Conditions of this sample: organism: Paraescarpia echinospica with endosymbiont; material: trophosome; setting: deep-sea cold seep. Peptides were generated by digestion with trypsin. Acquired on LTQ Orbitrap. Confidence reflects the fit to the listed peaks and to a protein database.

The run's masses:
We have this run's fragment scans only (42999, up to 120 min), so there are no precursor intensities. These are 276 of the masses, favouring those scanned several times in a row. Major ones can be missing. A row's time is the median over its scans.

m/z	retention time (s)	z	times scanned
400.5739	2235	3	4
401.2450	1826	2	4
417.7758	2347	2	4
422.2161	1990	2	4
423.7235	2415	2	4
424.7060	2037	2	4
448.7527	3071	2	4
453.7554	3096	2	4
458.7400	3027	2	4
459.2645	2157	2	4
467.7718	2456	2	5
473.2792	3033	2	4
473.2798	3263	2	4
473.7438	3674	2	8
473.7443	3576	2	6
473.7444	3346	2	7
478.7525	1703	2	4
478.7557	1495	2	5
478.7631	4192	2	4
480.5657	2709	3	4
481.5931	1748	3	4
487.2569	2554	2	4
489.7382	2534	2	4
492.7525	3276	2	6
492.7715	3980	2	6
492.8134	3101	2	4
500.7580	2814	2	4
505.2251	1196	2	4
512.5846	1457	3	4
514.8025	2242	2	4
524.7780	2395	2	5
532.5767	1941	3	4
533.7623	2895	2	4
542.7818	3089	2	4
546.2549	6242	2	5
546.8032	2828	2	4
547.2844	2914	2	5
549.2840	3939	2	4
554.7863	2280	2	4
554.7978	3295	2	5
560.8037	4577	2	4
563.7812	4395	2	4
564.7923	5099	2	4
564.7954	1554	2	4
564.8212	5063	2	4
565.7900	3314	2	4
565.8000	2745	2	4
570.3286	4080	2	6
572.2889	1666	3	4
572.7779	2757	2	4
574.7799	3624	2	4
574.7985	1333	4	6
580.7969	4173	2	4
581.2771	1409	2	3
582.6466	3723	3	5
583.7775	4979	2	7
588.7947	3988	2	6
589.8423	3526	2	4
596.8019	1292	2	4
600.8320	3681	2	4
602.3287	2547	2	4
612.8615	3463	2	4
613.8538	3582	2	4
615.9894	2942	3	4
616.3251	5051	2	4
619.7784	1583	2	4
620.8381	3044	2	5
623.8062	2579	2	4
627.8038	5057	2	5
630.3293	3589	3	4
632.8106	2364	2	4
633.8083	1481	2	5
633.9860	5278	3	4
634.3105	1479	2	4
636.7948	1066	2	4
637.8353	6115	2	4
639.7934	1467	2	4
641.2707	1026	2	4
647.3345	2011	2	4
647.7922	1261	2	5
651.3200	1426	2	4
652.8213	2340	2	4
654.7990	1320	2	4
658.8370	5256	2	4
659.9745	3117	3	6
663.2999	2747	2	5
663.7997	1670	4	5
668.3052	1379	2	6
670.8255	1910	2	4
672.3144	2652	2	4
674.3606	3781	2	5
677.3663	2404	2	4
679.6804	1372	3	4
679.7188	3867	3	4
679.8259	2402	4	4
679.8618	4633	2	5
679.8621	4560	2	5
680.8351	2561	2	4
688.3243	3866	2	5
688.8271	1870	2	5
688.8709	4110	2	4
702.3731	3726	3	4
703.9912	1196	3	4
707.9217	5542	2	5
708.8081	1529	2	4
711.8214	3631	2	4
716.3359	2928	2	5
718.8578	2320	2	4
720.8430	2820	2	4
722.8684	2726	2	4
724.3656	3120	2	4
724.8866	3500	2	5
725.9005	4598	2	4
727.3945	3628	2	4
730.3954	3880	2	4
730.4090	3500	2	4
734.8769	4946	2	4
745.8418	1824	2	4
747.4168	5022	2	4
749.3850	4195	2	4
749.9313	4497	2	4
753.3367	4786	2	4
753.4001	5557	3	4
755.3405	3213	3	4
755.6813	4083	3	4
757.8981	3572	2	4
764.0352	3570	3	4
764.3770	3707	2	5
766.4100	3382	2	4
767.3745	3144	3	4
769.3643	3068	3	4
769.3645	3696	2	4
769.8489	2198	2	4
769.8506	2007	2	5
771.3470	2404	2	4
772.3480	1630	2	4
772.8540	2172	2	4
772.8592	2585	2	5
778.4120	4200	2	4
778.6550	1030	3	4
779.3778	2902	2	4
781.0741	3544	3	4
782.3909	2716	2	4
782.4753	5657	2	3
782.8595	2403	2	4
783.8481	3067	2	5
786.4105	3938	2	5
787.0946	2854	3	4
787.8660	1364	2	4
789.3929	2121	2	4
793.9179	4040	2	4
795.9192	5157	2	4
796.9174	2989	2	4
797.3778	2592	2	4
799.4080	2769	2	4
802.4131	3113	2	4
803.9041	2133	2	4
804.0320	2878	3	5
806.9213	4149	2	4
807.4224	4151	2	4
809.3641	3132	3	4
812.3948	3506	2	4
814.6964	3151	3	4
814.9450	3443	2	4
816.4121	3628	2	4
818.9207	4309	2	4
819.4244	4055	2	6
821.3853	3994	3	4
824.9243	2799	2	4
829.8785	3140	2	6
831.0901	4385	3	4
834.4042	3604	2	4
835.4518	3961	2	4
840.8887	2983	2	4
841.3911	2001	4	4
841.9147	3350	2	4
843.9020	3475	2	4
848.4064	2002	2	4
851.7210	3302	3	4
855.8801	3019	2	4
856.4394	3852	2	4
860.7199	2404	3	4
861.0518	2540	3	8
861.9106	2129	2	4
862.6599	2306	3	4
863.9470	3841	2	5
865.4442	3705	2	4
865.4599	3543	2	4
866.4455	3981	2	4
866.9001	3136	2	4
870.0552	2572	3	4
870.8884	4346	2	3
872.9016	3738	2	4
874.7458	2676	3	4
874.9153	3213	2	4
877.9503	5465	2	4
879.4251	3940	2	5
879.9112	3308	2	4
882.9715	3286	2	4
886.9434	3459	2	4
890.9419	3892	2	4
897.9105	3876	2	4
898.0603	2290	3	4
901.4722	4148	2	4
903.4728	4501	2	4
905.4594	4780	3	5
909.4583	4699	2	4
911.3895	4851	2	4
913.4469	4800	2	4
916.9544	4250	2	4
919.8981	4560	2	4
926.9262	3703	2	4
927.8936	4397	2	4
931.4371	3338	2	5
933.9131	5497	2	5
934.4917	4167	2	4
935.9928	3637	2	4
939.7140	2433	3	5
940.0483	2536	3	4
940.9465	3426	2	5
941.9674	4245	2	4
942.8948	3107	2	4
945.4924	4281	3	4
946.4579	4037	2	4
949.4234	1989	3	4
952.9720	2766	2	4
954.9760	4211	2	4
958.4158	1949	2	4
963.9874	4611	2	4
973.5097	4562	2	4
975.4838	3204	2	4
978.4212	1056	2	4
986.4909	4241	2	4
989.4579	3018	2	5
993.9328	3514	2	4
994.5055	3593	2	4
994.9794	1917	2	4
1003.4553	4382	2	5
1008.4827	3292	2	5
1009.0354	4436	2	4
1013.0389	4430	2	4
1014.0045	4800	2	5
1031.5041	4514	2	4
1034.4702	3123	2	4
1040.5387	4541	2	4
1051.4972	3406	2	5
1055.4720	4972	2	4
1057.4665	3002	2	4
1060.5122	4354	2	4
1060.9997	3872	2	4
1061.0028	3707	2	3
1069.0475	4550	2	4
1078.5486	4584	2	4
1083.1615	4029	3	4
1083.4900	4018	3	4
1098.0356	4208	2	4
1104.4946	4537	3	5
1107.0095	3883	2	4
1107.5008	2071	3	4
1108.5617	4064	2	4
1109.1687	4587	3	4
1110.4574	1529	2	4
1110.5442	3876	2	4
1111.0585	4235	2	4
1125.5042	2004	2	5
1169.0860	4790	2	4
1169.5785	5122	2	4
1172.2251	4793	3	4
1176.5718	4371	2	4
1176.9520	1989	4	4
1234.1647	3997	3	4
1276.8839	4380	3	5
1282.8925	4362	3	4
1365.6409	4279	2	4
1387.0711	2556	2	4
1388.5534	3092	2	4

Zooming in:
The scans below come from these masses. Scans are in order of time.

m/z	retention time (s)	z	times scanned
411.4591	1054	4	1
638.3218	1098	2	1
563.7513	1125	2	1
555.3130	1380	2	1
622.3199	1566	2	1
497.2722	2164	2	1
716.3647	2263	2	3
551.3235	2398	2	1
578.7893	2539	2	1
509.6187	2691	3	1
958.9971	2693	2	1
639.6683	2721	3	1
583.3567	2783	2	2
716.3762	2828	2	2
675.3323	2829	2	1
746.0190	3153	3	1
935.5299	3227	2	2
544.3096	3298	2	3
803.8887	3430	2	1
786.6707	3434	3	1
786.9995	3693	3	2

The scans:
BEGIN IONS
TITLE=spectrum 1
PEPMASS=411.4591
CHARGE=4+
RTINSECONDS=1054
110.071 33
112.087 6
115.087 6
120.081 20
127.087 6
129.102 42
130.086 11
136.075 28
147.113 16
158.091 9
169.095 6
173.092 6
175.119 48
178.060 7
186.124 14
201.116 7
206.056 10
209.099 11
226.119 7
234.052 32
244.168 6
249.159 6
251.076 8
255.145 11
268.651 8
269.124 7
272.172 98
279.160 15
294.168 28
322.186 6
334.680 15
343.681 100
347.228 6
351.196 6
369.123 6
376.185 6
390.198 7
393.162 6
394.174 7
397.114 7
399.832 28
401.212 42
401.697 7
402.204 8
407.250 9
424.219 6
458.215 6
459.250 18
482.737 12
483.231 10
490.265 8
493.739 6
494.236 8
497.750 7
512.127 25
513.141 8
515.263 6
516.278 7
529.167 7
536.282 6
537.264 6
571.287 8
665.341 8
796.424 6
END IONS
Fragment ions:
175.119,y1
272.172,y2
294.168,b2
407.250,b3
268.651,b4^2
665.341,b5
390.198,b6^2
497.750,b8^2
158.091,y1-NH3
255.145,y2-NH3
110.071,imm. H
112.087,imm. R-NH3
120.081,imm. F
Call: RHLEENKSNFDPR selected as M+1 (confidence 0.99)

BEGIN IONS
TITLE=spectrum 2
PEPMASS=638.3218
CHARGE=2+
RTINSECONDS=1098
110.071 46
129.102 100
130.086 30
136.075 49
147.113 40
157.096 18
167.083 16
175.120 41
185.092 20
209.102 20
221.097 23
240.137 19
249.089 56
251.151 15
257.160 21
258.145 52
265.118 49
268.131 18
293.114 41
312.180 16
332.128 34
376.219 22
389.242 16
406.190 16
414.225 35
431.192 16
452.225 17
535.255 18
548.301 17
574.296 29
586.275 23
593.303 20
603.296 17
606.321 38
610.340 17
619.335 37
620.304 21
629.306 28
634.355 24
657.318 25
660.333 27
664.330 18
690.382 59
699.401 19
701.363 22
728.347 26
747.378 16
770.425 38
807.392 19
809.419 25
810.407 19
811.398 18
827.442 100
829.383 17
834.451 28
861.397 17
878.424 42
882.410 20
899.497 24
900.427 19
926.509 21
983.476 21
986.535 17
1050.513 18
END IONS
Fragment ions:
147.113,y1
376.219,y3
548.301,y5
619.335,y6
690.382,y7
827.442,y8
414.225,y8^2
926.509,y9
249.089,b2
586.275,b5
728.347,b7
829.383,b8
900.427,b9
129.102,y1-H2O
130.086,y1-NH3
257.160,y2-H2O
258.145,y2-NH3
809.419,y8-H2O
810.407,y8-NH3
185.092,b2-CH4SO
332.128,b3-H2O
431.192,b4-H2O
593.303,b6-CH4SO
406.190,b8-H2O^2
882.410,b9-H2O
983.476,b10-H2O
221.097,a2
606.321,parent-CH4SO^2
629.306,parent-H2O^2
209.102,int. HA
110.071,imm. H
Call: M(+15.99)TTVHAATATQK (confidence 0.99)

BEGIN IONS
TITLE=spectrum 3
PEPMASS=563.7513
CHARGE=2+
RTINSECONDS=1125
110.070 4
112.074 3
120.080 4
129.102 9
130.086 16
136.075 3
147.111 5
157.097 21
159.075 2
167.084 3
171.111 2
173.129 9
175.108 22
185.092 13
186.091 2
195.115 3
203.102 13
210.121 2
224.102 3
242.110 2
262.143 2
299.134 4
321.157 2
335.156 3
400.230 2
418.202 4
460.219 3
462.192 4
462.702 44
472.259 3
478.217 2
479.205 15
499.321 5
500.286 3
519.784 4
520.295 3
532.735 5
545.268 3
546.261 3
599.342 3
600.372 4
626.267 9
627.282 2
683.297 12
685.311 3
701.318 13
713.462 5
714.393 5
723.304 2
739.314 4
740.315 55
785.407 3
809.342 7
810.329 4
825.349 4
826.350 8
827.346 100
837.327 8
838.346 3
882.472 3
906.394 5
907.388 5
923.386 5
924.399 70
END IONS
Fragment ions:
335.156,y2
479.205,y4
626.267,y5
683.297,y6
740.315,y7
827.346,y8
924.399,y9
462.702,y9^2
203.102,b2
809.342,y8-H2O
810.329,y8-NH3
906.394,y9-H2O
185.092,b2-H2O
175.108,a2
299.134,int. PSGG
120.080,imm. F
Call: TTPSGGFGSC(+57.02)R (confidence 0.99)

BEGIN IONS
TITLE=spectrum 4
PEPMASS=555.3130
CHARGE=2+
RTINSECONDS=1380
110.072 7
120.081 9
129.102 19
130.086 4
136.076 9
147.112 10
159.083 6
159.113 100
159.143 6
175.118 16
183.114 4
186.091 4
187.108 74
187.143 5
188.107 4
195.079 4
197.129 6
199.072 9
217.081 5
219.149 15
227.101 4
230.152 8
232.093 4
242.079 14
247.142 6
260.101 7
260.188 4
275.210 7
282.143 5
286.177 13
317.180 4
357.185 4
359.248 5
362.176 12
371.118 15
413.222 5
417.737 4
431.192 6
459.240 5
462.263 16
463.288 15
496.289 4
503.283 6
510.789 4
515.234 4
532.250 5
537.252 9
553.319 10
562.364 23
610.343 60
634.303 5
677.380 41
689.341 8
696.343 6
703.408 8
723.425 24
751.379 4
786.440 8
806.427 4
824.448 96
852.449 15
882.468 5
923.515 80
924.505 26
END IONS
Fragment ions:
147.112,y1
275.210,y2
463.288,y4
562.364,y5
677.380,y6
824.448,y7
923.515,y8
462.263,y8^2
187.108,b2
286.177,b3
129.102,y1-H2O
130.086,y1-NH3
806.427,y7-H2O
503.283,y9-NH3^2
159.113,a2
219.149,int. VF-CO
230.152,int. TK
247.142,int. VF
317.180,int. STK
120.081,imm. F
Call: SVVFDVSTKK (confidence 0.99)

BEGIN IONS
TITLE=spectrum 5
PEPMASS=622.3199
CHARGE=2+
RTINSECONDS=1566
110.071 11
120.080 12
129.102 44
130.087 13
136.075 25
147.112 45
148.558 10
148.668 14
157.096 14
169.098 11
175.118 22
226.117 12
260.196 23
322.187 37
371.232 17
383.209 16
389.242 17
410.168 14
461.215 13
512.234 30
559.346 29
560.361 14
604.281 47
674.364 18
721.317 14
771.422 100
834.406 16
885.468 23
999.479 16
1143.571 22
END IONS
Fragment ions:
147.112,y1
260.196,y2
389.242,y3
559.346,y5
674.364,y6
771.422,y7
885.468,y8
1143.571,y11
157.096,b2
130.087,y1-NH3
371.232,y3-H2O
226.117,b3-H2O
129.102,a2
512.234,int. PDGIE
Call: VGSNNPDGIEIK selected as M+1 (confidence 0.99)

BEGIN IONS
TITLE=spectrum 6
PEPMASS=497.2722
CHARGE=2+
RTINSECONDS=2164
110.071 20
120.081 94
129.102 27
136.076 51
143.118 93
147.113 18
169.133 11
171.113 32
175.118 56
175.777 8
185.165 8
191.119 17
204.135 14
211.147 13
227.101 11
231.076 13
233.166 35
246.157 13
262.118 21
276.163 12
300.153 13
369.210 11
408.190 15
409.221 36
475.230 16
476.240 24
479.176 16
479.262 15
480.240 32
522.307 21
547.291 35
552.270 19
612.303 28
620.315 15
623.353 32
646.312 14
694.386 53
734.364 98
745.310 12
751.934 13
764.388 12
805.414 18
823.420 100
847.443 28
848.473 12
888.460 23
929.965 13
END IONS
Fragment ions:
175.118,y1
246.157,y2
409.221,y3
522.307,y4
623.353,y5
694.386,y6
823.420,y7
171.113,b2
300.153,b3
805.414,y7-H2O
143.118,a2
136.076,imm. Y
Call: GIEATLYAR (confidence 0.99)

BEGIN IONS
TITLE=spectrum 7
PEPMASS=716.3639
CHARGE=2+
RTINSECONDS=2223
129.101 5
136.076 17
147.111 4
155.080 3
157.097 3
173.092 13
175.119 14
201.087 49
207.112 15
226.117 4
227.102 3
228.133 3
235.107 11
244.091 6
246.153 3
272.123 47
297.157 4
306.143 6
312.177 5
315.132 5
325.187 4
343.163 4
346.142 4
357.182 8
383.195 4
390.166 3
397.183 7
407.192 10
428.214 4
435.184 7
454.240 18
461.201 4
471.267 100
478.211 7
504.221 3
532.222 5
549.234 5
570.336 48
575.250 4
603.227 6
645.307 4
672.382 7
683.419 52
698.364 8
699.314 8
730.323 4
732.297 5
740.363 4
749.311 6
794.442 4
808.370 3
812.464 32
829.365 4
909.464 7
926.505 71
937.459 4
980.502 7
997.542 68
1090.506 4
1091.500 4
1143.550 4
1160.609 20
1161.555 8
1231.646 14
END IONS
Fragment ions:
175.119,y1
246.153,y2
471.267,y4
570.336,y5
683.419,y6
812.464,y7
926.505,y8
997.542,y9
1160.609,y10
1231.646,y11
201.087,b2
272.123,b3
435.184,b4
749.311,b7
454.240,y4-NH3
173.092,a2
407.192,a4
207.112,int. AY-CO
226.117,int. PQ
235.107,int. AY
244.091,int. NE
297.157,int. PQA
306.143,int. AYA
315.132,int. ANE
325.187,int. VPQ
428.214,int. ANEI
136.076,imm. Y
Call: AEAYANEIVPQAR (confidence 0.99)

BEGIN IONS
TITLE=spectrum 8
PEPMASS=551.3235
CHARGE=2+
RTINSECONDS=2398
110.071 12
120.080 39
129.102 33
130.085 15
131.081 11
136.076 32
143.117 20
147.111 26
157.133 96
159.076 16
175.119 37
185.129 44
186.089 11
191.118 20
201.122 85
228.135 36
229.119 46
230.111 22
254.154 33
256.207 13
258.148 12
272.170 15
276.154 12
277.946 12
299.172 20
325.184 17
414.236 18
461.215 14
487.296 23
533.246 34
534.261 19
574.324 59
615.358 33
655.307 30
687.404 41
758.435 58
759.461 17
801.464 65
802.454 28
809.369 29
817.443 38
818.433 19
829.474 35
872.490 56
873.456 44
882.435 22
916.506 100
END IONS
Fragment ions:
147.111,y1
276.154,y2
574.324,y5
687.404,y6
758.435,y7
829.474,y8
916.506,y9
185.129,b2
414.236,b5
129.102,y1-H2O
130.085,y1-NH3
258.148,y2-H2O
254.154,b3-H2O
325.184,b4-H2O
157.133,a2
230.111,int. SAA
299.172,int. LGQ
Call: ALSAALGQIEK selected as M+1 (confidence 0.99)

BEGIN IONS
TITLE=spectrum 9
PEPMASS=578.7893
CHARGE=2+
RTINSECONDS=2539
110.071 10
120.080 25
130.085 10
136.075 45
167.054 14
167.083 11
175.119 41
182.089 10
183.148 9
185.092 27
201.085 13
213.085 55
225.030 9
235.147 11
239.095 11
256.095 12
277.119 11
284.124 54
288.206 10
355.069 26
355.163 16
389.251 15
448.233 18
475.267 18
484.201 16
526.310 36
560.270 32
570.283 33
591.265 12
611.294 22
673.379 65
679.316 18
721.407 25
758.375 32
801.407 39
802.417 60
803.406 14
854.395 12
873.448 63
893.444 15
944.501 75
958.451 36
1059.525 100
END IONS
Fragment ions:
175.119,y1
288.206,y2
389.251,y3
526.310,y4
673.379,y5
802.417,y6
873.448,y7
944.501,y8
1059.525,y9
213.085,b2
284.124,b3
355.163,b4
484.201,b5
185.092,a2
570.283,parent-NH3^2
201.085,int. AE
277.119,int. EF
110.071,imm. H
120.080,imm. F
Call: PDAAEFHTIR (confidence 0.99)

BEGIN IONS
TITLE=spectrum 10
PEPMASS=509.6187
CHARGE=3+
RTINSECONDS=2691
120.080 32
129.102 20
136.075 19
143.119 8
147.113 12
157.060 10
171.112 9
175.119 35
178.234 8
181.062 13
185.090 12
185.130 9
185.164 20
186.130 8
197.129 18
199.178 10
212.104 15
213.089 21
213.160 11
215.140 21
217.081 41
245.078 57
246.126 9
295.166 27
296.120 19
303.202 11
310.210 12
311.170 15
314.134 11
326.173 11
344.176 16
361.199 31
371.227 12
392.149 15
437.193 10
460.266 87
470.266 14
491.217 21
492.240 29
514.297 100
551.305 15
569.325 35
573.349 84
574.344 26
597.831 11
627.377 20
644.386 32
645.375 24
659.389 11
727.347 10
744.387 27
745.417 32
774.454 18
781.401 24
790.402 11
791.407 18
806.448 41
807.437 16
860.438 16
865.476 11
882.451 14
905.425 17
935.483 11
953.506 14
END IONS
Fragment ions:
175.119,y1
361.199,y2
460.266,y3
573.349,y4
644.386,y5
371.227,b3
569.325,b5
781.401,b7
882.451,b8
953.506,b9
344.176,y2-NH3
935.483,b9-H2O
314.134,int. TPD
Call: KIEPTPDTAIVWR selected as M+1 (confidence 0.99)

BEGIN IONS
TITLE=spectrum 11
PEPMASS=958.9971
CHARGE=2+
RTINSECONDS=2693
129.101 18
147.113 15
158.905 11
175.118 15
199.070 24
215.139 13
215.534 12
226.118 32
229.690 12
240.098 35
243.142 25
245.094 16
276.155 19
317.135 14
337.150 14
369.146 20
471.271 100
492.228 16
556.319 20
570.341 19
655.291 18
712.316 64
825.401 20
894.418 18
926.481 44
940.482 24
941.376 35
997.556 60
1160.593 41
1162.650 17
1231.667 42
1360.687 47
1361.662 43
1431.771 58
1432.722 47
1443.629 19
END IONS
Fragment ions:
175.118,y1
471.271,y4
570.341,y5
997.556,y9
1160.593,y10
1231.667,y11
1360.687,y12
556.319,b5
215.139,a2
Call: LENKAEAYANEIVPQAR selected as M+1 (confidence 0.90)

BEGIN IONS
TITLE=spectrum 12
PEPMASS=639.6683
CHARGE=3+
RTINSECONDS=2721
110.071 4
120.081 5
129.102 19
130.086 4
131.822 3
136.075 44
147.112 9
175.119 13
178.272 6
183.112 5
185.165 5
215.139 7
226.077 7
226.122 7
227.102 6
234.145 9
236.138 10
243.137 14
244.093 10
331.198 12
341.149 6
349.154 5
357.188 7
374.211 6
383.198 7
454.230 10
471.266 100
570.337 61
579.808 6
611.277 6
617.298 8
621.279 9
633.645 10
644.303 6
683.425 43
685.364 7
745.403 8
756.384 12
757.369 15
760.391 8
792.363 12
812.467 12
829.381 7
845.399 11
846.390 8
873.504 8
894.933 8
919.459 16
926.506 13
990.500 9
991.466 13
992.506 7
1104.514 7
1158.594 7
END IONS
Fragment ions:
175.119,y1
374.211,y3
471.266,y4
236.138,y4^2
570.337,y5
683.425,y6
812.467,y7
926.506,y8
243.137,b2
685.364,b6
756.384,b7
919.459,b8
990.500,b9
1104.514,b10
617.298,b11^2
357.188,y3-NH3
215.139,a2
244.093,int. EN
349.154,int. YAN
136.075,imm. Y
Call: LENKAEAYANEIVPQAR selected as M+1 (confidence 0.99)

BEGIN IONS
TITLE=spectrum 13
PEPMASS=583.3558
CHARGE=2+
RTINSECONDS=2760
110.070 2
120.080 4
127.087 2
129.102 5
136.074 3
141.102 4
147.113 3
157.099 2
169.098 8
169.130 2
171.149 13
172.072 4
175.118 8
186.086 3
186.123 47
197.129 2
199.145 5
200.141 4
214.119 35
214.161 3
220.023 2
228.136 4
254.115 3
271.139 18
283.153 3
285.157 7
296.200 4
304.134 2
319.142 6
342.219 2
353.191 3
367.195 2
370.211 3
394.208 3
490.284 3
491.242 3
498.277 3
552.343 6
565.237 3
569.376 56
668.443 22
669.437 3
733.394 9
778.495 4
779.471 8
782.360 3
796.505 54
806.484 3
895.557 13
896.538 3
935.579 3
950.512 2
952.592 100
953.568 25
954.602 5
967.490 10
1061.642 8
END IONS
Fragment ions:
175.118,y1
569.376,y5
668.443,y6
796.505,y7
895.557,y8
952.592,y9
214.119,b2
271.139,b3
370.211,b4
498.277,b5
552.343,y5-NH3
779.471,y7-NH3
935.579,y9-NH3
254.115,b3-NH3
186.123,a2
171.149,int. VV-CO
197.129,int. VP
199.145,int. VV
200.141,int. VQ-CO
228.136,int. VQ
285.157,int. GVQ
Call: NVGVQVPVVVR (confidence 0.99)

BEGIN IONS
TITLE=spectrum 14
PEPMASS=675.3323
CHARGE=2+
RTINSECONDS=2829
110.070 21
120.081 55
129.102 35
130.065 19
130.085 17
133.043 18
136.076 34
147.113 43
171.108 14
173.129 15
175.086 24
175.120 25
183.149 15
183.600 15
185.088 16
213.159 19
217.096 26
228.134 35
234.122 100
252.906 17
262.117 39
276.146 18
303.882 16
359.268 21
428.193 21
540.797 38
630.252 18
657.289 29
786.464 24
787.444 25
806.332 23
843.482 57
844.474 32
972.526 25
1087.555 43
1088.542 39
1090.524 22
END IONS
Fragment ions:
147.113,y1
359.268,y3
786.464,y7
843.482,y8
972.526,y9
1087.555,y10
262.117,b2
129.102,y1-H2O
130.085,y1-NH3
120.081,imm. F
133.043,imm. C(cam)
Call: NFDEGPAC(+57.02)VIVK selected as M+1 (confidence 0.99)

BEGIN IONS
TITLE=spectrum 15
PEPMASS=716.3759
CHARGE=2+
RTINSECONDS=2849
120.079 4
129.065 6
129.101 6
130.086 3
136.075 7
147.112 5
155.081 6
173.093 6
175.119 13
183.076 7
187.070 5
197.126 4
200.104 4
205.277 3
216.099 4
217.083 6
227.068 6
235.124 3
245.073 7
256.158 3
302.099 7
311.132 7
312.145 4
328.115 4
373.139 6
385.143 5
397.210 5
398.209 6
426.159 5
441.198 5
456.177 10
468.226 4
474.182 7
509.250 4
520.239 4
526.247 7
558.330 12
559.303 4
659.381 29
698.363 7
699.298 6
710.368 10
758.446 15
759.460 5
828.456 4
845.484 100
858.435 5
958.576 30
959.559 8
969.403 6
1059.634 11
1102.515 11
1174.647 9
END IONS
Fragment ions:
175.119,y1
558.330,y5
659.381,y6
758.446,y7
845.484,y8
958.576,y9
1059.634,y10
1174.647,y11
129.065,b2
373.139,b4
474.182,b5
828.456,y8-NH3
456.177,b5-H2O
187.070,int. GE
217.083,int. DT
302.099,int. GED
Call: AGEDTISVTGNVLR (confidence 0.99)

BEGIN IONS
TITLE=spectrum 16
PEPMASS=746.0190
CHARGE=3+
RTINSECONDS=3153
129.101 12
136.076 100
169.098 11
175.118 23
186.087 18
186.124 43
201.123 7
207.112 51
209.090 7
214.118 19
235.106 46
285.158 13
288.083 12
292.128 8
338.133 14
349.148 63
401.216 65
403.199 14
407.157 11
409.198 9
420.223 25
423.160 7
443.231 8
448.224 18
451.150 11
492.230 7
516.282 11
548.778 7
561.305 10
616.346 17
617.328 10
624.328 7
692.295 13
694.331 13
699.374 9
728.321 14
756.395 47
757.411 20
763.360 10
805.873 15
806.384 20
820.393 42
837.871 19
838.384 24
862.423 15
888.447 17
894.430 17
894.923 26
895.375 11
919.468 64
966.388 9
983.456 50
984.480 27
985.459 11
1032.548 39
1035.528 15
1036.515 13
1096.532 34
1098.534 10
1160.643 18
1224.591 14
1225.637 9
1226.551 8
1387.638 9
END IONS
Fragment ions:
175.118,y1
401.216,y3
616.346,y5
763.360,y6
820.393,y7
983.456,y8
492.230,y8^2
1096.532,y9
548.778,y9^2
1224.591,y10
1387.638,y11
694.331,y11^2
837.871,y14^2
894.430,y15^2
235.106,b2
349.148,b3
448.224,b4
561.305,b5
699.374,y6-CH4SO
756.395,y7-CH4SO
1032.548,y9-CH4SO
805.873,y14-CH4SO^2
207.112,a2
420.223,a4
186.087,int. AN
186.124,int. NV-CO
214.118,int. NV
288.083,int. GDD
292.128,int. YQ
407.157,int. DYQ
136.076,imm. Y
Call: YANVLGDDYQLYGM(+15.99)SKPER selected as M+1 (confidence 0.99)

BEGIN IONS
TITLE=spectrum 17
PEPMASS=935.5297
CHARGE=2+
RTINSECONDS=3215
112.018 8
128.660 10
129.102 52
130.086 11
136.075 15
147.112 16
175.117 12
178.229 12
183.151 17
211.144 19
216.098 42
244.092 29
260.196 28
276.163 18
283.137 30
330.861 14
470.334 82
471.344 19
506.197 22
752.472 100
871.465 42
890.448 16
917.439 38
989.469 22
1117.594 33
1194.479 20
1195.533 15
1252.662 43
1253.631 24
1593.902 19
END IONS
Fragment ions:
147.112,y1
260.196,y2
470.334,y4
752.472,y7
1593.902,y15
890.448,b8
1117.594,b10
129.102,y1-H2O
130.086,y1-NH3
1253.631,b12-H2O
Call: KFIEVGDTVQPGQPLLK selected as M+1 (confidence 0.90)

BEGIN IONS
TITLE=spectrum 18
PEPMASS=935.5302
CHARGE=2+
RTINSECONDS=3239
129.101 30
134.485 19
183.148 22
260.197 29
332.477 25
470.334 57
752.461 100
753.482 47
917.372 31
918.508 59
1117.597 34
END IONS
Fragment ions:
260.197,y2
470.334,y4
752.461,y7
1117.597,b10
129.101,y1-H2O
Call: KFIEVGDTVQPGQPLLK selected as M+1 (confidence 0.60); alternatively other (confidence 0.40)

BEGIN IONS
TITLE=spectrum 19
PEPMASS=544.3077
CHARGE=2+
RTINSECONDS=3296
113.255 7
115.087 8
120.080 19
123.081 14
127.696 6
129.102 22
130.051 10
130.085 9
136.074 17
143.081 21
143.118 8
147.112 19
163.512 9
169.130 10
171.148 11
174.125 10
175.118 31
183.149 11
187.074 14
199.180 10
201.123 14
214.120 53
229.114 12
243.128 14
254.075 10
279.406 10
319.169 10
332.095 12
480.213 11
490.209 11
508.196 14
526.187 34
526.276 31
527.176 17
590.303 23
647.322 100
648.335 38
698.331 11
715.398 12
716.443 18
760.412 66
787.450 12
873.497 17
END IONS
Fragment ions:
175.118,y1
590.303,y5
647.322,y6
760.412,y7
873.497,y8
143.081,b2
214.120,b3
115.087,a2
Call: AAALLGWAASR selected as M+1 (confidence 0.99)

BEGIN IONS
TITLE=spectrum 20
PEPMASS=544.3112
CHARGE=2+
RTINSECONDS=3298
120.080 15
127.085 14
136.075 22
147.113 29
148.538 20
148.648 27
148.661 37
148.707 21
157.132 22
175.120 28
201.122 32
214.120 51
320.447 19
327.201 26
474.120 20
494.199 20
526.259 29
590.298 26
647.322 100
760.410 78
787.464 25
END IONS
Fragment ions:
175.120,y1
590.298,y5
647.322,y6
760.410,y7
214.120,b3
327.201,b4
Call: AAALLGWAASR selected as M+1 (confidence 0.90)

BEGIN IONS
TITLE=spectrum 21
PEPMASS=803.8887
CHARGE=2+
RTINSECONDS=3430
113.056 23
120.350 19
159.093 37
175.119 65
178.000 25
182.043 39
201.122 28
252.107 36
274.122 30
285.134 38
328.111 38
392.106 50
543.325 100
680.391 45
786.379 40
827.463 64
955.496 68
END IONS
Fragment ions:
175.119,y1
543.325,y5
680.391,y6
827.463,y7
955.496,y8
392.106,b3
328.111,b3-CH4SO
285.134,int. FH
Call: DM(+15.99)EFIQFHPTGLR (confidence 0.99)

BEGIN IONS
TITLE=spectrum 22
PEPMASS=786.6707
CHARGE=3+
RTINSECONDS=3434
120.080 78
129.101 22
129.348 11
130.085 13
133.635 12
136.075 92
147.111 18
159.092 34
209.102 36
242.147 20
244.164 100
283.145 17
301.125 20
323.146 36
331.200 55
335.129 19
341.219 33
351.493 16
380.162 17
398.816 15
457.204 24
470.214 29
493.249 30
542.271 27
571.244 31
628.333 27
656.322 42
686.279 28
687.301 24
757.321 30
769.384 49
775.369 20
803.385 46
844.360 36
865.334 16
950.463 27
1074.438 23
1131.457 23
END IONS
Fragment ions:
147.111,y1
470.214,y3
571.244,y4
686.279,y5
757.321,y6
844.360,y7
209.102,b2
323.146,b3
493.249,b5
656.322,b6
803.385,b7
950.463,b8
129.101,y1-H2O
130.085,y1-NH3
335.129,y5-NH3^2
120.080,imm. F
136.075,imm. Y
Call: AHNIGYFFYNGGGDSADTC(+57.02)YK selected as M+1 (confidence 0.95)

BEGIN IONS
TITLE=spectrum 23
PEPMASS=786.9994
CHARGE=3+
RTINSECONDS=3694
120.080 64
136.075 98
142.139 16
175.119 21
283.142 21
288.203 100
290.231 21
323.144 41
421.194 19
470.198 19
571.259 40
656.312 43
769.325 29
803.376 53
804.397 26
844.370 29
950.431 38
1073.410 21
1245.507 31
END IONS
Fragment ions:
470.198,y3
571.259,y4
1073.410,y10
323.144,b3
656.312,b6
803.376,b7
950.431,b8
120.080,imm. F
136.075,imm. Y
Call: AHNIGYFFYN(+0.98)GGGDSADTC(+57.02)YK selected as M+1 (confidence 0.85); alternatively AHNIGYFFYNGGGDSADTC(+57.02)YK selected as M+2 (confidence 0.05)
A deamidated peptide is hard to tell from a heavier isotope of the unmodified one.

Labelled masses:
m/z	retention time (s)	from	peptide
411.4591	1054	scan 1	RHLEENKSNFDPR selected as M+1
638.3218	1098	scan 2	M(+15.99)TTVHAATATQK
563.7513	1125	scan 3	TTPSGGFGSC(+57.02)R
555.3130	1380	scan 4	SVVFDVSTKK
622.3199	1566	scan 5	VGSNNPDGIEIK selected as M+1
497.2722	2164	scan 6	GIEATLYAR
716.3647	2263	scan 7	AEAYANEIVPQAR
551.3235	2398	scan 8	ALSAALGQIEK selected as M+1
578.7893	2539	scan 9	PDAAEFHTIR
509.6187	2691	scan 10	KIEPTPDTAIVWR selected as M+1
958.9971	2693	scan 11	LENKAEAYANEIVPQAR selected as M+1
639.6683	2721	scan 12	LENKAEAYANEIVPQAR selected as M+1
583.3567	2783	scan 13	NVGVQVPVVVR
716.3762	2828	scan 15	AGEDTISVTGNVLR
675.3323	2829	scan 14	NFDEGPAC(+57.02)VIVK selected as M+1
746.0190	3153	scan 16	YANVLGDDYQLYGM(+15.99)SKPER selected as M+1
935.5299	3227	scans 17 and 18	KFIEVGDTVQPGQPLLK selected as M+1
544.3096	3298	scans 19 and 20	AAALLGWAASR selected as M+1
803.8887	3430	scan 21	DM(+15.99)EFIQFHPTGLR
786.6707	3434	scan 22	AHNIGYFFYNGGGDSADTC(+57.02)YK selected as M+1
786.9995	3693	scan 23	AHNIGYFFYN(+0.98)GGGDSADTC(+57.02)YK selected as M+1